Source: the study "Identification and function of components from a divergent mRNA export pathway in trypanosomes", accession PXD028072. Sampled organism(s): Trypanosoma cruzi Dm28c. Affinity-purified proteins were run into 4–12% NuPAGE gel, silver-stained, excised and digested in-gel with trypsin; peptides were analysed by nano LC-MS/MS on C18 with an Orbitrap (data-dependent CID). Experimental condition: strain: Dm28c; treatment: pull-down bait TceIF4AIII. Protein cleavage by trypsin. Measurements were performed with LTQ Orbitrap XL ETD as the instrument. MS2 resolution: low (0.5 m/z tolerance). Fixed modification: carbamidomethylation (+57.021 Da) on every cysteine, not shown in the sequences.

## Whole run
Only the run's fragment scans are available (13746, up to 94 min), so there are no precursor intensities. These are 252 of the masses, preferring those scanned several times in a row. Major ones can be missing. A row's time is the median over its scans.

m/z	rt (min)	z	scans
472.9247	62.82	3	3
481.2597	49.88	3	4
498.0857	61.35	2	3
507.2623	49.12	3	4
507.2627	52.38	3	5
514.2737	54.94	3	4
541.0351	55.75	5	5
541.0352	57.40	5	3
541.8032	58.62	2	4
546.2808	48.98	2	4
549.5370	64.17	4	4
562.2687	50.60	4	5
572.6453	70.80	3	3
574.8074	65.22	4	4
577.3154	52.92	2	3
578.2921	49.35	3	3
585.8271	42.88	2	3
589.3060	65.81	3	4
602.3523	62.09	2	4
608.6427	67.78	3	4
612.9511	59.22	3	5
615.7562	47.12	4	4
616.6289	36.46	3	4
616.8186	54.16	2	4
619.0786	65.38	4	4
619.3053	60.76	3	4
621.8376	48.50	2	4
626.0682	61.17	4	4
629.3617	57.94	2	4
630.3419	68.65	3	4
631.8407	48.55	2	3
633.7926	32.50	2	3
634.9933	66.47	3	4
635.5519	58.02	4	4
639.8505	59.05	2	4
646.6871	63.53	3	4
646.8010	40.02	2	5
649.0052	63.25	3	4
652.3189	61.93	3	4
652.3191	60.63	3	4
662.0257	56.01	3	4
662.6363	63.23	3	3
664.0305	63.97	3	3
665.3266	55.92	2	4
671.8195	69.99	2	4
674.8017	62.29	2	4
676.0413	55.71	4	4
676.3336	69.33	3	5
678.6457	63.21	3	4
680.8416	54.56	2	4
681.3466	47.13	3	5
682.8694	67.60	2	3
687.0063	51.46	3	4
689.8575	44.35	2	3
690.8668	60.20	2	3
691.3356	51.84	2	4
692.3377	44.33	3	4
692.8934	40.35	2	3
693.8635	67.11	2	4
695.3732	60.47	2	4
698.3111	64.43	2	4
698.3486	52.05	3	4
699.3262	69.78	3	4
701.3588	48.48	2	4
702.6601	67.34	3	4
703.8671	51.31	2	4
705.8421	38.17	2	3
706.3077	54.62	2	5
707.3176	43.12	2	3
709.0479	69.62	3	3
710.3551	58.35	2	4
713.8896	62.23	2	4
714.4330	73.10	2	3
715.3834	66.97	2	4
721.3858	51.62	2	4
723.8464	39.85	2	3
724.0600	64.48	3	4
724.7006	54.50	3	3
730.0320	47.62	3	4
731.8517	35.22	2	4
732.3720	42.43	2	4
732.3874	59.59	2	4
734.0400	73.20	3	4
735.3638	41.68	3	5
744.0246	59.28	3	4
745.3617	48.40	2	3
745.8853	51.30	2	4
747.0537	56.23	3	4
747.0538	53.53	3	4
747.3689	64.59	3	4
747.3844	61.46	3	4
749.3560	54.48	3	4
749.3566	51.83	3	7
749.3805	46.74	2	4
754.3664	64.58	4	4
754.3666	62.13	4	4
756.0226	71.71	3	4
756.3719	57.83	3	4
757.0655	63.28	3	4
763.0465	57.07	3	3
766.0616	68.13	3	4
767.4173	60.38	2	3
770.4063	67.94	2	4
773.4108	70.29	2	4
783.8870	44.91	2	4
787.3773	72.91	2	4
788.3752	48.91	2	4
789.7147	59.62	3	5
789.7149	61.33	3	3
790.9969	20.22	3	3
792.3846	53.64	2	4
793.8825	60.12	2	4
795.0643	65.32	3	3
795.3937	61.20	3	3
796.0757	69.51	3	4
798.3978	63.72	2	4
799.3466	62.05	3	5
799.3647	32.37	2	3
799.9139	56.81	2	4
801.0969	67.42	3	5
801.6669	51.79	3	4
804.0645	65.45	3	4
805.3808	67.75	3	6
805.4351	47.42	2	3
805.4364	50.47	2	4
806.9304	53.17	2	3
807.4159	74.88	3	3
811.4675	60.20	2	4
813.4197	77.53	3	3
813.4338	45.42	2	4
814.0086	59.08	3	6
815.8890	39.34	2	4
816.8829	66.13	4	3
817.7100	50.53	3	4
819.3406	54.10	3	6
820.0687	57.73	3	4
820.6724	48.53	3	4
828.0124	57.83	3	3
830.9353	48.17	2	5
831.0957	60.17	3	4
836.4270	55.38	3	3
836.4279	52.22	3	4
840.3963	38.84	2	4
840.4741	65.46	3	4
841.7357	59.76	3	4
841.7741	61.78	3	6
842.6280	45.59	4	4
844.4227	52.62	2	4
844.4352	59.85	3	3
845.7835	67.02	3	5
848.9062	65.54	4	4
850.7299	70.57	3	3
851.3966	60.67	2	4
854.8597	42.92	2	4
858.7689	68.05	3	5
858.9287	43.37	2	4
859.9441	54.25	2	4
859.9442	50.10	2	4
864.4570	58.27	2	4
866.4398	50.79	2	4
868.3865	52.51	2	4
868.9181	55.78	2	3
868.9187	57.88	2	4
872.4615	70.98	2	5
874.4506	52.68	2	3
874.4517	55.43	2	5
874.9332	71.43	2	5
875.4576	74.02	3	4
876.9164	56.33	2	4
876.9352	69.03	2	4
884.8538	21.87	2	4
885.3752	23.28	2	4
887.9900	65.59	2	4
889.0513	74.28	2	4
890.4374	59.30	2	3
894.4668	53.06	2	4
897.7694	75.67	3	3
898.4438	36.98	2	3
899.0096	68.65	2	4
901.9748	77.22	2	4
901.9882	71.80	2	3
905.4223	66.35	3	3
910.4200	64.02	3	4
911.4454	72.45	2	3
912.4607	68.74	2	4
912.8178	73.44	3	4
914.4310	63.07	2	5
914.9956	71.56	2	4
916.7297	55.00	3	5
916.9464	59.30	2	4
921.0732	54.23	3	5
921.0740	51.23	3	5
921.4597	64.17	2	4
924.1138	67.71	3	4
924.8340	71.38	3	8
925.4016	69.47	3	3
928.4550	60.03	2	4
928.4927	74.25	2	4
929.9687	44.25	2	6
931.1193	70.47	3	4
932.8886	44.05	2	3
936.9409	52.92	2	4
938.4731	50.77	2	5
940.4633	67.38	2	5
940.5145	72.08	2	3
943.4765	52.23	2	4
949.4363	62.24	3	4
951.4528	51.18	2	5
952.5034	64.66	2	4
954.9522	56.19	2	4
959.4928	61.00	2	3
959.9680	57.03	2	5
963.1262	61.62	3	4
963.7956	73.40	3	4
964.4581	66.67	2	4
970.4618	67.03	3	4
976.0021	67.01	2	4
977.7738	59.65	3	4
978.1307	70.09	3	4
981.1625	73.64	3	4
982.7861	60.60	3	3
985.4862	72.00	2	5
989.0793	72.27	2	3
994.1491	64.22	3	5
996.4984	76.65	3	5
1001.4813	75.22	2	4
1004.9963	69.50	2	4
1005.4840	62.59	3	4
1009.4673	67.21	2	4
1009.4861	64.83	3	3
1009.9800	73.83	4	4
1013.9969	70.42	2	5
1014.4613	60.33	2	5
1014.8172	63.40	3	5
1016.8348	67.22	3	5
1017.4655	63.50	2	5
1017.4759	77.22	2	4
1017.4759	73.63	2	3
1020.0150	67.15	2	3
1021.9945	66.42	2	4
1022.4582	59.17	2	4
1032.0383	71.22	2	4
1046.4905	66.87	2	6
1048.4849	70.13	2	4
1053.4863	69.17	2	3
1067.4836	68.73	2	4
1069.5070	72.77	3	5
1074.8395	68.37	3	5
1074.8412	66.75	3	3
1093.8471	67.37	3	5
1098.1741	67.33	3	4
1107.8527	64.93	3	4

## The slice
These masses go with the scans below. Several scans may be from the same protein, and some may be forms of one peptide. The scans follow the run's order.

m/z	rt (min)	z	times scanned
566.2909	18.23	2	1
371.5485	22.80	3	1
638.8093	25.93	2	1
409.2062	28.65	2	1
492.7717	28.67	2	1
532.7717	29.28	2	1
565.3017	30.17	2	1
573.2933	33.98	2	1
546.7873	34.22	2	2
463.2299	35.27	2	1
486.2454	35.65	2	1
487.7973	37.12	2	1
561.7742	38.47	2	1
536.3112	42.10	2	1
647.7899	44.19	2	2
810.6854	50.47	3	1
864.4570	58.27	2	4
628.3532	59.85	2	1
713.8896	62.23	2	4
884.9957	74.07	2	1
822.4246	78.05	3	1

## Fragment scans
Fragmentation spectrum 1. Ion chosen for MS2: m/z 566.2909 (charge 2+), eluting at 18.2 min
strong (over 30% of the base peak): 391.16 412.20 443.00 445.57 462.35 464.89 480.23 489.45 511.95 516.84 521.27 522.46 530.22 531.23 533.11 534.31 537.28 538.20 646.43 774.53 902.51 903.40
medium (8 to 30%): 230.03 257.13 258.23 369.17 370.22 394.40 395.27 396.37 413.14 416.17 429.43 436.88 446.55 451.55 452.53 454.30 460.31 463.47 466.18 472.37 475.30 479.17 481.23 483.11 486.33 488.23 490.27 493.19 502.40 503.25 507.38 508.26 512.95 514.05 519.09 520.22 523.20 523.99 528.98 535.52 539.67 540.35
Assignments:
- 902.51: y8
- 533.11: y5
- 462.35: y4
- 646.43: y6
- 903.40: y8 isotope
- 391.16: y3
- 774.53: y7
- 463.47: y4 isotope
- 486.33: b4
- 230.03: b2
Top candidate: TQQQLAASER
Estimated confidence: confident, 99%
Alternatives: n/a
Protein: RNA-editing substrate-binding complex 6 protein domain-containing protein (TCDM_01202, V5BQI6)

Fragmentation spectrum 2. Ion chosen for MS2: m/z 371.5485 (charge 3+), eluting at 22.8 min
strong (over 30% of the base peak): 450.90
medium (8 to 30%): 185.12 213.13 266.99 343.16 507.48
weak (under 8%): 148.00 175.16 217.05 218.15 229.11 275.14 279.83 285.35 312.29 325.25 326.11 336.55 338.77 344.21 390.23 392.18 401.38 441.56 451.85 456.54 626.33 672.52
Assignments:
- 450.90: y8^2
- 507.48: y9^2
- 185.12: a2
- 213.13: b2
- 401.38: y7^2
- 275.14: y2
Top candidate: VLVENPADKK
Estimated confidence: confident, 99%
Alternatives: n/a
Protein: KOW domain-containing protein (ECC02_007478, A0A7J6XYP6)

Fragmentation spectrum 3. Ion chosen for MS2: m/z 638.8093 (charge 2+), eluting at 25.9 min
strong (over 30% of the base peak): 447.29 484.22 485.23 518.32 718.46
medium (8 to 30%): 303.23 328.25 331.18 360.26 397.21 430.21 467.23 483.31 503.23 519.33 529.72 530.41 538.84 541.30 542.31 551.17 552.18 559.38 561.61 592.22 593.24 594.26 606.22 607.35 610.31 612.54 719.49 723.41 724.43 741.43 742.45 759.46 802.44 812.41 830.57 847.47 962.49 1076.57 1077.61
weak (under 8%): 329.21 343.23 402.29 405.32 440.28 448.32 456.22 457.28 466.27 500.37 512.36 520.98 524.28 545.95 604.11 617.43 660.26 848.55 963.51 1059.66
Assignments:
- 518.32: y5
- 447.29: y4
- 718.46: y7
- 538.84: y10^2
- 519.33: y5 isotope
- 812.41: b8-H2O
- 360.26: y3
- 741.43: b7-H2O
- 719.49: y7 isotope
- 1076.57: y10
- 847.47: y8
- 962.49: y9
- 559.38: b5
- 542.31: b5-NH3
- 541.30: b5-H2O
- 430.21: b4
- 802.44: a8
- 1077.61: y10 isotope
- 759.46: b7
- 963.51: y9 isotope
- 402.29: a4
- 848.55: y8 isotope
- 448.32: y4 isotope
- 500.37: y5-H2O
- 617.43: y6
- 1059.66: y10-NH3
- 660.26: b6
- 343.23: y3-NH3
Top candidate: SLNDETVASNAR
Estimated confidence: confident, 99%
Alternatives: n/a
Protein: Glucosamine-6-phosphate isomerase (TCDM_02681, V5BVI6)

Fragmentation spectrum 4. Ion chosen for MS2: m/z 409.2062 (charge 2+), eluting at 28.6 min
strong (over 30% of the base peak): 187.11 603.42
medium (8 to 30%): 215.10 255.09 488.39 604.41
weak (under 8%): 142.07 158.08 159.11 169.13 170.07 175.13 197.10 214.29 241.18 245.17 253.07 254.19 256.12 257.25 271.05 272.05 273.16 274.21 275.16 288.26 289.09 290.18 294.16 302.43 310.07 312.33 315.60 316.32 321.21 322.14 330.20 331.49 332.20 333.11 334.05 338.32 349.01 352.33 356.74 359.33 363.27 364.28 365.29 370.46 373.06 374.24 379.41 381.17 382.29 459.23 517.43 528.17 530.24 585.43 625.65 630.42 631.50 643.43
Assignments:
- 603.42: y5
- 187.11: a2
- 215.10: b2
- 488.39: y4
- 604.41: y5 isotope
- 359.33: y3
- 288.26: y2
- 330.20: b3
- 175.13: y1
- 459.23: b4
- 585.43: y5-H2O
Top candidate: DVDEALR
Estimated confidence: confident, 98%
Alternatives: n/a
Protein: thioredoxin-dependent peroxiredoxin (C3747_193g43, A0A2V2W0A9)

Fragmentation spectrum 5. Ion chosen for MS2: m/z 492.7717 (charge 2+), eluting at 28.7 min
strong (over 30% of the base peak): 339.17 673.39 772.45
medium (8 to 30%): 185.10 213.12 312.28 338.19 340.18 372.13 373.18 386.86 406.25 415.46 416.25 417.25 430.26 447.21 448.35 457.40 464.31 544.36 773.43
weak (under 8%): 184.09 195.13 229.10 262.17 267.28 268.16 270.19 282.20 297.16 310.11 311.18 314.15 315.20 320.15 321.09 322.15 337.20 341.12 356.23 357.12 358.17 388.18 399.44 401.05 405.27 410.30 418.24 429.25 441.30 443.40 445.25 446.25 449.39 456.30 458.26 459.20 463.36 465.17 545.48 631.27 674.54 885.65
Relative to scan 2, the neutral mass is about 128.09 Da lighter. Shared peaks include scan 2's b2. Moved by the same mass, divided by the ion's charge: scan 2's y7^2 to 337.20 (y6^2 here), y8^2 to 386.86 (y7^2 here).
Assignments:
- 772.45: y7
- 673.39: y6
- 213.12: b2
- 185.10: a2
- 773.43: y7 isotope
- 386.86: y7^2
- 544.36: y5
- 312.28: b3
- 430.26: y4
- 337.20: y6^2
- 441.30: b4
- 674.54: y6 isotope
- 315.20: y3-H2O
- 545.48: y5 isotope
- 262.17: y2
- 195.13: b2-H2O
Top candidate: VLVENPADK
Estimated confidence: confident, 99%
Alternatives: n/a
Protein: KOW domain-containing protein (ECC02_007478, A0A7J6XYP6)

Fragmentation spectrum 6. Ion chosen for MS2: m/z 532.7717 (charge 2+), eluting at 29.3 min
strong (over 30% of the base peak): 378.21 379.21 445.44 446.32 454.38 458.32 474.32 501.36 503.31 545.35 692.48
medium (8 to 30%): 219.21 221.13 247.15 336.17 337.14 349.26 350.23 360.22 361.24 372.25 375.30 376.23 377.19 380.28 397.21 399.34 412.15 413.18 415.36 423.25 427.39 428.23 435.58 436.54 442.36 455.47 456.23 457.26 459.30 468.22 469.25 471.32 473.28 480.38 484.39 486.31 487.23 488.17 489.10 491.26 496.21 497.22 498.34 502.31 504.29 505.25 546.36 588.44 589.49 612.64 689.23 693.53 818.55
Assignments:
- 503.31: y4
- 818.55: y7
- 247.15: b2
- 376.23: b3
- 219.21: a2
- 689.23: y6
- 375.30: y3
Top candidate: VFESVQAER
Estimated confidence: doubtful, 30%
Alternatives: n/a
Protein: glutamine--tRNA ligase (ECC02_004705, A0A7J6Y612), if the peptide is right

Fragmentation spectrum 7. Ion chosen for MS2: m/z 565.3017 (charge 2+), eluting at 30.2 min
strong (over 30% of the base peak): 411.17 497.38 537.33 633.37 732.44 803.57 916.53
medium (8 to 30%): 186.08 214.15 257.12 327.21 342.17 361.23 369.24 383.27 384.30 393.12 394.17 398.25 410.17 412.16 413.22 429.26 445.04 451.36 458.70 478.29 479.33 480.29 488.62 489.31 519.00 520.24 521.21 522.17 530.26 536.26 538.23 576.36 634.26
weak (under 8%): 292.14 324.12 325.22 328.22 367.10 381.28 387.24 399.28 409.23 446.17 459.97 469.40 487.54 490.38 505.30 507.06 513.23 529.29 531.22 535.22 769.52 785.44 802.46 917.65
Assignments:
- 633.37: y6
- 732.44: y7
- 803.57: y8
- 497.38: b5
- 537.33: b6-NH3
- 916.53: y9
- 398.25: b4
- 327.21: b3
- 576.36: y5
- 489.31: y4
- 480.29: b5-NH3
- 361.23: y3
- 186.08: a2
- 214.15: b2
- 634.26: y6 isotope
- 538.23: b6-NH3 isotope
- 381.28: b4-NH3
- 917.65: y9 isotope
- 785.44: y8-H2O
- 399.28: b4 isotope
- 769.52: b8
- 469.40: a5
Top candidate: NVLAVGSQEGR
Estimated confidence: confident, 99%
Alternatives: n/a
Protein: Uncharacterized protein (TCDM_02856, V5B4Z8)

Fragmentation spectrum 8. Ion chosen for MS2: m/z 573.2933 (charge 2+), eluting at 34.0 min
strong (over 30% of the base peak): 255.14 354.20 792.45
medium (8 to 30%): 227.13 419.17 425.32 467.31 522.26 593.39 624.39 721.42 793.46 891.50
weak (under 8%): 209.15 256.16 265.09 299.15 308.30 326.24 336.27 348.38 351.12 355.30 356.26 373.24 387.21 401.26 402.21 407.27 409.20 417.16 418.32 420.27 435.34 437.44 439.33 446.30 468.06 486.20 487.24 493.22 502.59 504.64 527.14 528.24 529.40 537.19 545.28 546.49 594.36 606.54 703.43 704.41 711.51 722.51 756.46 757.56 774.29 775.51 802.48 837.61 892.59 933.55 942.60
Assignments: -
Top candidate: unassigned

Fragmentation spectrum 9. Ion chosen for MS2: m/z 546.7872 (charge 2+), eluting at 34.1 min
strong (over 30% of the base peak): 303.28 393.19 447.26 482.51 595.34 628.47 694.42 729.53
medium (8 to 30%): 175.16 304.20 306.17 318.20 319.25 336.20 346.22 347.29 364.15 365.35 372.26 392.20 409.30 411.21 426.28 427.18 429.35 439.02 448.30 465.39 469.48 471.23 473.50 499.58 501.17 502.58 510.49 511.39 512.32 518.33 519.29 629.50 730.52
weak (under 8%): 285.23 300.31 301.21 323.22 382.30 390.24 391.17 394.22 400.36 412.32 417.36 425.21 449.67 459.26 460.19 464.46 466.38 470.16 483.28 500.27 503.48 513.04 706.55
Assignments:
- 447.26: b4-H2O
- 303.28: y2
- 729.53: y6
- 628.47: y5
- 482.51: y8^2
- 465.39: b4
- 439.02: y7^2
- 730.52: y6 isotope
- 365.35: y6^2
- 629.50: y5 isotope
- 511.39: y4-H2O
- 175.16: y1
- 448.30: b4-H2O isotope
- 346.22: b3-H2O
- 336.20: a3
- 364.15: b3
- 466.38: b4 isotope
- 285.23: y2-H2O
Top candidate: (+42.01)-SSFTVPEKR
Estimated confidence: leaning, 80%
Alternatives: n/a
Protein: 14-3-3 protein (TCDM_00612, V5C116), if the peptide is right

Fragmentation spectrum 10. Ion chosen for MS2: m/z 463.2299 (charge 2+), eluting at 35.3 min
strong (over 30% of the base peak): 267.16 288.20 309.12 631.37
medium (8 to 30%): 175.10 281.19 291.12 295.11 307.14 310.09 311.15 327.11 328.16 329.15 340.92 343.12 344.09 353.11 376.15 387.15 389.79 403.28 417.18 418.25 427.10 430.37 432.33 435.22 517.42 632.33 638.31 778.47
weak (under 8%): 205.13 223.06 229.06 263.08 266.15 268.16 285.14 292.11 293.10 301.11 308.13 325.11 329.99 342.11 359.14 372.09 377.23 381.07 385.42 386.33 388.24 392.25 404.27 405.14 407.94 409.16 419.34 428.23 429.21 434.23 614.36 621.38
Assignments:
- 631.37: y5
- 267.16: a2
- 288.20: y2
- 638.31: b5
- 295.11: b2
- 632.33: y5 isotope
- 517.42: y4
- 389.79: y6^2
- 175.10: y1
- 778.47: y6
- 403.28: y3
- 614.36: y5-NH3
- 392.25: b3-NH3
- 409.16: b3
Top candidate: FFNNDIR
Estimated confidence: confident, 99%
Alternatives: n/a
Protein: Glucosamine-6-phosphate isomerase (TCDM_02681, V5BVI6)

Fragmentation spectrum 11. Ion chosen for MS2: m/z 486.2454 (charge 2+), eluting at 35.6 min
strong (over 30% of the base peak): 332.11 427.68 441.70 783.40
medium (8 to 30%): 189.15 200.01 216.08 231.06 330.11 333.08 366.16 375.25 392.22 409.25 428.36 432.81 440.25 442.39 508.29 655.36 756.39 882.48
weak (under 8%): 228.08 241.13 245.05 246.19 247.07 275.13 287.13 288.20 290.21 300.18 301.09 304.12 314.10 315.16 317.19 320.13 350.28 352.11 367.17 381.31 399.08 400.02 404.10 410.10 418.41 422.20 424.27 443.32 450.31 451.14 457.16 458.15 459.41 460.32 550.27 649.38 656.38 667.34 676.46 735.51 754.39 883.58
Assignments:
- 441.70: b8^2
- 783.40: b7
- 882.48: b8
- 655.36: b5
- 508.29: b4
- 216.08: b2
- 756.39: y7
- 392.22: b7^2
- 189.15: y2
- 883.58: b8 isotope
- 656.38: b5 isotope
Top candidate: SKEYFGAVA
Estimated confidence: confident, 99%
Alternatives: n/a
Protein: thioredoxin-dependent peroxiredoxin (C3747_193g43, A0A2V2W0A9)

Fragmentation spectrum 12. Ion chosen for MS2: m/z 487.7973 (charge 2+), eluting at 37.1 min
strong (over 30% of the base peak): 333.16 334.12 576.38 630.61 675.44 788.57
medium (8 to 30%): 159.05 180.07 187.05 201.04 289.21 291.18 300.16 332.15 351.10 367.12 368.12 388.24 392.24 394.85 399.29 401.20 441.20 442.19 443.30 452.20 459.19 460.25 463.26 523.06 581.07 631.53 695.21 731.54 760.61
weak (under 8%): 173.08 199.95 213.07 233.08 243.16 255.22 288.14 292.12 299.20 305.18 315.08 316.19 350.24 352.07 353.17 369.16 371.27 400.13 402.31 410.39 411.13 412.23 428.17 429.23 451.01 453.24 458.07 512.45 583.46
Assignments:
- 788.57: y8
- 576.38: y6
- 675.44: y7
- 394.85: y8^2
- 399.29: b4
- 300.16: b3
- 187.05: b2
- 463.26: y5
- 159.05: a2
- 392.24: y4
- 291.18: y3
- 583.46: b6
- 371.27: a4
- 512.45: b5
- 400.13: b4 isotope
Top candidate: SVLVIATGSK
Estimated confidence: confident, 99%
Alternatives: n/a
Protein: Glucosamine-6-phosphate isomerase (TCDM_02681, V5BVI6)

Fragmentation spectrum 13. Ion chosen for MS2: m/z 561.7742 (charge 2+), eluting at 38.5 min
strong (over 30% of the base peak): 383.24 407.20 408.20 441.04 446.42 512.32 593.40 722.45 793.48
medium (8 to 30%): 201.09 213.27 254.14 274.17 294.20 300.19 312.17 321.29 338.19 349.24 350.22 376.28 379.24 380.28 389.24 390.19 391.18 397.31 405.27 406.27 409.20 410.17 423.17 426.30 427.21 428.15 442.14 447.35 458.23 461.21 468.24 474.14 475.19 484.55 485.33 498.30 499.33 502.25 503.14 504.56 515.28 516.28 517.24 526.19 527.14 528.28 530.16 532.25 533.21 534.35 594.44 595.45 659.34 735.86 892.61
Assignments:
- 593.40: y5
- 446.42: y4
- 722.45: y6
- 793.48: y7
- 383.24: b4-H2O
- 512.32: b5-H2O
- 274.17: y2
- 389.24: y3
- 312.17: b3-H2O
- 594.44: y5 isotope
- 659.34: b6-H2O
- 892.61: y8
- 447.35: y4 isotope
- 397.31: y7^2
- 213.27: b2-H2O
Top candidate: ETVAEFGDVR
Estimated confidence: confident, 99%
Alternatives: n/a
Protein: Uncharacterized protein (TCDM_02039, V5DPB1)

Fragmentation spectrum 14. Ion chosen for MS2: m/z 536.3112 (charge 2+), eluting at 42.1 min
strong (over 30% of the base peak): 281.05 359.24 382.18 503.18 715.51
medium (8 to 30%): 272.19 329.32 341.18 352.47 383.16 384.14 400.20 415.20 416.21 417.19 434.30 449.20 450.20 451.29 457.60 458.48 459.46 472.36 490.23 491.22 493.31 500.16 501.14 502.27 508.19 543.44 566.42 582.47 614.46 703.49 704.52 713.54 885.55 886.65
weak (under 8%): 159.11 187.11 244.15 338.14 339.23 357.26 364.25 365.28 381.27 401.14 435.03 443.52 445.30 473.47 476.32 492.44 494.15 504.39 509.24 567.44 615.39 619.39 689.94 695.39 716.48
Assignments:
- 359.24: y3
- 715.51: y7
- 885.55: y9
- 543.44: y5
- 614.46: y6
- 472.36: y4
- 272.19: y2
- 713.54: b8
- 582.47: b7-H2O
- 886.65: y9 isotope
- 329.32: a4
- 716.48: y7 isotope
- 244.15: b3
- 357.26: b4
- 443.52: y9^2
- 159.11: a2
- 339.23: b4-H2O
- 187.11: b2
- 615.39: y6 isotope
Top candidate: SVGLTAALSPR
Estimated confidence: confident, 99%
Alternatives: n/a
Protein: Uncharacterized protein (Tc00.1047053509793.50, Q4CY60)

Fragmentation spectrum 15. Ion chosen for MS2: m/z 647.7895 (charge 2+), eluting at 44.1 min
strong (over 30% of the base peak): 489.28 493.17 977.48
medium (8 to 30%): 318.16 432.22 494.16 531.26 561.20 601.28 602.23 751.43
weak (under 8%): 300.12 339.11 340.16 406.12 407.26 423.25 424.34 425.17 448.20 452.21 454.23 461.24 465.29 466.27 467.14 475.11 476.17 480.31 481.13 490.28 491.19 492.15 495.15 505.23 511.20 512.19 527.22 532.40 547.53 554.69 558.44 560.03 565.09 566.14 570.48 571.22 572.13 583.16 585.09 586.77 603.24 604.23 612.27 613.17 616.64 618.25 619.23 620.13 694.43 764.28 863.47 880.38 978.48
Assignments:
- 489.28: y8^2
- 977.48: y8
- 531.26: y4
- 751.43: y6
- 432.22: y3
- 601.28: b6
- 318.16: b3
- 764.28: b7
- 978.48: y8 isotope
- 694.43: y5
- 532.40: y4 isotope
- 880.38: y7
- 583.16: b6-H2O
- 300.12: b3-H2O
Top candidate: S(+27.99)AMPEGYVQER
Estimated confidence: tentative, 40%
Alternatives: (+27.99)-SAMPEGYVQER (tentative, 40%)
These differ only in where the modification sits.
Protein: Green fluorescent protein (GFP, P42212, Aequorea victoria), if the peptide is right

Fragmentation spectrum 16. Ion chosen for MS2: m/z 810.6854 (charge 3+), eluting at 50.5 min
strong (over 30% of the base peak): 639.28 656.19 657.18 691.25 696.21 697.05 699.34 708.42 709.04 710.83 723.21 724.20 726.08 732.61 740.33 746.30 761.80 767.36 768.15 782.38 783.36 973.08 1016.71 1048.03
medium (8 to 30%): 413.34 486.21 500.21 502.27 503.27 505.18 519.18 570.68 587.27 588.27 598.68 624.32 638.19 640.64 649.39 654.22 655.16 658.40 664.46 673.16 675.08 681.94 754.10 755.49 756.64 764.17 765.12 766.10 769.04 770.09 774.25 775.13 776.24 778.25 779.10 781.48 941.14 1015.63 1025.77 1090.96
Assignments: -
Top candidate: no confident match

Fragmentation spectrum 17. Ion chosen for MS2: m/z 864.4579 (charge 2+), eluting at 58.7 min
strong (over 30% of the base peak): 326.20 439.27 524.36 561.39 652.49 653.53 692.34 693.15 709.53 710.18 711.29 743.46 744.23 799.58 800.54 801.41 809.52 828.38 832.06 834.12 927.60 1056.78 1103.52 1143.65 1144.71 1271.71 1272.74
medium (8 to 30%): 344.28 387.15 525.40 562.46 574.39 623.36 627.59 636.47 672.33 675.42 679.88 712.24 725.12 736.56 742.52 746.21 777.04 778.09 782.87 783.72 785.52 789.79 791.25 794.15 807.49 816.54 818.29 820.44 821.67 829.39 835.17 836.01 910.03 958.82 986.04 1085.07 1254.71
Assignments:
- 1143.65: y9
- 524.36: y4
- 799.58: y6
- 1144.71: y9 isotope
- 326.20: b3-H2O
- 927.60: y7
- 652.49: y5
- 800.54: y6 isotope
- 743.46: y12^2
- 693.15: y11^2
- 1271.71: y10
- 1056.78: y8
- 439.27: b4-H2O
- 636.47: y10^2
- 525.40: y4 isotope
- 672.33: b6
- 344.28: b3
- 1254.71: y10-NH3
Top candidate: (+42.01)-SLTLQSEQFQHIVR
Estimated confidence: confident, 99%
Alternatives: n/a
Protein: Putative 40S ribosomal protein S18 (C3747_73g46, A0A2V2VNS9)

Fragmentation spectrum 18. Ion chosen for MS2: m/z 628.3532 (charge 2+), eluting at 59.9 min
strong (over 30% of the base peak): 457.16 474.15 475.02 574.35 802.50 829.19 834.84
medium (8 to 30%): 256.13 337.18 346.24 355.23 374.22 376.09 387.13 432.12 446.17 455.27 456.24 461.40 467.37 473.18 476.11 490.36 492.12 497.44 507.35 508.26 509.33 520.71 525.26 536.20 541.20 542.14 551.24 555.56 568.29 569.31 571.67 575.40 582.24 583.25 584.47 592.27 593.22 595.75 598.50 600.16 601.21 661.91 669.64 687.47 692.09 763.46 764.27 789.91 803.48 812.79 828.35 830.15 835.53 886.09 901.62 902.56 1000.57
Assignments:
- 802.50: y7
- 574.35: y5
- 901.62: y8
- 569.31: b6
- 355.23: b4
- 461.40: y4
- 902.56: y8 isotope
- 803.48: y7 isotope
- 1000.57: y9
- 687.47: y6
- 256.13: b3
- 346.24: y3
- 575.40: y5 isotope
- 337.18: b4-H2O
Top candidate: VGVVVDIIDGNR
Estimated confidence: confident, 99%
Alternatives: n/a
Protein: KOW domain-containing protein (ECC02_007478, A0A7J6XYP6)

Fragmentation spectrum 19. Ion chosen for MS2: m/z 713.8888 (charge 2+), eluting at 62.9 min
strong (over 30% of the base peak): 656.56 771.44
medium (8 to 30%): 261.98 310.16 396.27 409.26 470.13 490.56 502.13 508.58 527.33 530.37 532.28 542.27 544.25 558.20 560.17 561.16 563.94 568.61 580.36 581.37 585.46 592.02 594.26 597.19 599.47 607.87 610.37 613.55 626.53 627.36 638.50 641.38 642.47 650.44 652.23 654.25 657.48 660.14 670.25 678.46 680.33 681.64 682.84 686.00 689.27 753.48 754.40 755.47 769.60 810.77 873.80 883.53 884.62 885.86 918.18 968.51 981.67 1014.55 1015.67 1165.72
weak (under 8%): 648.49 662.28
Assignments:
- 656.56: y6
- 771.44: b8
- 657.48: y6 isotope
- 883.53: y8
- 1014.55: y9
- 261.98: y2
- 754.40: b8-NH3
- 769.60: y7
- 1165.72: b12
- 527.33: b6-NH3
- 396.27: b5-NH3
- 981.67: b10
- 544.25: b6
- 753.48: b8-H2O
- 641.38: b7-NH3
Top candidate: GGLGQMNIPILADK
Estimated confidence: fairly confident, 90%
Alternatives: n/a
Protein: thioredoxin-dependent peroxiredoxin (C3747_193g43, A0A2V2W0A9)

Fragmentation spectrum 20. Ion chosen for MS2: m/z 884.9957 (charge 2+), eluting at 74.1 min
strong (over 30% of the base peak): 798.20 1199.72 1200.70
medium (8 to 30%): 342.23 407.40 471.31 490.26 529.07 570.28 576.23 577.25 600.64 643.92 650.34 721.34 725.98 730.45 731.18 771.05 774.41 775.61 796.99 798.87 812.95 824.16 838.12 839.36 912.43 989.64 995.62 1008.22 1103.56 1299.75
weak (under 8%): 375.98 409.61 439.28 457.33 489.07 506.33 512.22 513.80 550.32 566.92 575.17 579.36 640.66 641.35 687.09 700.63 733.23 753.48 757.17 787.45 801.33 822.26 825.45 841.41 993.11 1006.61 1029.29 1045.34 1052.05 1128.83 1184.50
Assignments:
- 1199.72: y10
- 1200.70: y10 isotope
- 774.41: y6
- 600.64: y10^2
- 721.34: y12^2
- 570.28: b5
- 989.64: y8
- 771.05: y13^2
- 995.62: b9
- 457.33: b4
- 439.28: b4-H2O
Top candidate: EVVELPLTNPELFLR
Estimated confidence: fairly confident, 90%
Alternatives: n/a
Protein: 26S protease regulatory subunit (TCDM_00379, V5BSS5)

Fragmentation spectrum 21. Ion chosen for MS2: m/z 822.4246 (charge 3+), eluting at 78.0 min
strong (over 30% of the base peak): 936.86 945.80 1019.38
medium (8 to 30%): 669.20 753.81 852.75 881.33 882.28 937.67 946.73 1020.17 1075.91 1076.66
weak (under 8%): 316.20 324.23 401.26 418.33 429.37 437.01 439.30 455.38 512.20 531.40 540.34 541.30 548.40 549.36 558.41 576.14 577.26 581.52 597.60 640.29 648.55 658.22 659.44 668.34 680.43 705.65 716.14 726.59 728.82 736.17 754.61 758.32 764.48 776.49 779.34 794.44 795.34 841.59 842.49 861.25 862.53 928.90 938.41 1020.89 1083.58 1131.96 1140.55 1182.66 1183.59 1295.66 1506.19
Assignments:
- 1019.38: y19^2
- 936.86: y18-H2O^2 or y18-NH3^2
- 945.80: y18^2
- 881.33: y17^2
- 753.81: y14^2
- 1075.91: y20^2
- 852.75: y16^2
- 669.20: y6
- 576.14: b5
- 429.37: b4
- 316.20: b3
- 1182.66: y11
- 1183.59: y11 isotope
- 455.38: y4
- 577.26: b5 isotope
- 648.55: y12^2
- 1083.58: y10
- 324.23: y3-NH3
- 1295.66: y12
Top candidate: GEELFT(+27.99)GVVPILVELDGDVNGHK
Estimated confidence: fairly confident, 90%
Alternatives: n/a
Protein: Green fluorescent protein (GFP, P42212, Aequorea victoria)

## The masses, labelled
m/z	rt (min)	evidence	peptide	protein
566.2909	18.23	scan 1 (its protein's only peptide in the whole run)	TQQQLAASER	RNA-editing substrate-binding complex 6 protein domain-containing protein (V5BQI6) (rests on one peptide)
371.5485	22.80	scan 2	VLVENPADKK	KOW domain-containing protein (A0A7J6XYP6)
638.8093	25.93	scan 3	SLNDETVASNAR	Glucosamine-6-phosphate isomerase (V5BVI6)
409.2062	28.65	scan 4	DVDEALR	thioredoxin-dependent peroxiredoxin (A0A2V2W0A9)
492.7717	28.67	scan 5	VLVENPADK	KOW domain-containing protein (A0A7J6XYP6)
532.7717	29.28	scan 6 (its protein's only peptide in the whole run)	VFESVQAER (only a guess)	glutamine--tRNA ligase (A0A7J6Y612), if the peptide is right (rests on one peptide)
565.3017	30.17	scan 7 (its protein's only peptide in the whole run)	NVLAVGSQEGR	Uncharacterized protein (V5B4Z8) (rests on one peptide)
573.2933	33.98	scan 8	no label	-
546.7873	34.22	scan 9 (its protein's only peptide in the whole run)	(+42.01)-SSFTVPEKR (uncertain)	14-3-3 protein (V5C116), if the peptide is right (rests on one peptide)
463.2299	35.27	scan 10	FFNNDIR	Glucosamine-6-phosphate isomerase (V5BVI6)
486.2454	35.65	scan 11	SKEYFGAVA	thioredoxin-dependent peroxiredoxin (A0A2V2W0A9)
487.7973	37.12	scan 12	SVLVIATGSK	Glucosamine-6-phosphate isomerase (V5BVI6)
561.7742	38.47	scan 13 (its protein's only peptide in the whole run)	ETVAEFGDVR	Uncharacterized protein (V5DPB1) (rests on one peptide)
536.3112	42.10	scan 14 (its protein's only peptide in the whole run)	SVGLTAALSPR	Uncharacterized protein (Q4CY60) (rests on one peptide)
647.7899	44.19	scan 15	S(+27.99)AMPEGYVQER (only a guess)	GFP, if the peptide is right
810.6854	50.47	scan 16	no label	-
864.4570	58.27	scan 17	(+42.01)-SLTLQSEQFQHIVR	Putative 40S ribosomal protein S18 (A0A2V2VNS9)
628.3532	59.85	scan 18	VGVVVDIIDGNR	KOW domain-containing protein (A0A7J6XYP6)
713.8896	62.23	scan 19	GGLGQMNIPILADK	thioredoxin-dependent peroxiredoxin (A0A2V2W0A9)
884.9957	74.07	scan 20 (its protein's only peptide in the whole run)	EVVELPLTNPELFLR	26S protease regulatory subunit (V5BSS5) (rests on one peptide)
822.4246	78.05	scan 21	GEELFT(+27.99)GVVPILVELDGDVNGHK	GFP

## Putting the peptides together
- Scans 2, 5 and 18: 3 peptides of KOW domain-containing protein (ECC02_007478, A0A7J6XYP6). These scans cover residues 124-145 of its 280 residues.
- Scans 3, 10 and 12: 3 peptides of Glucosamine-6-phosphate isomerase (TCDM_02681, V5BVI6). These scans cover residues 161-179 and 198-207 of its 279 residues.
- Scans 4, 11 and 19: 3 peptides of thioredoxin-dependent peroxiredoxin (C3747_193g43, A0A2V2W0A9). These scans cover residues 95-108, 152-158 and 191-199 of its 199 residues.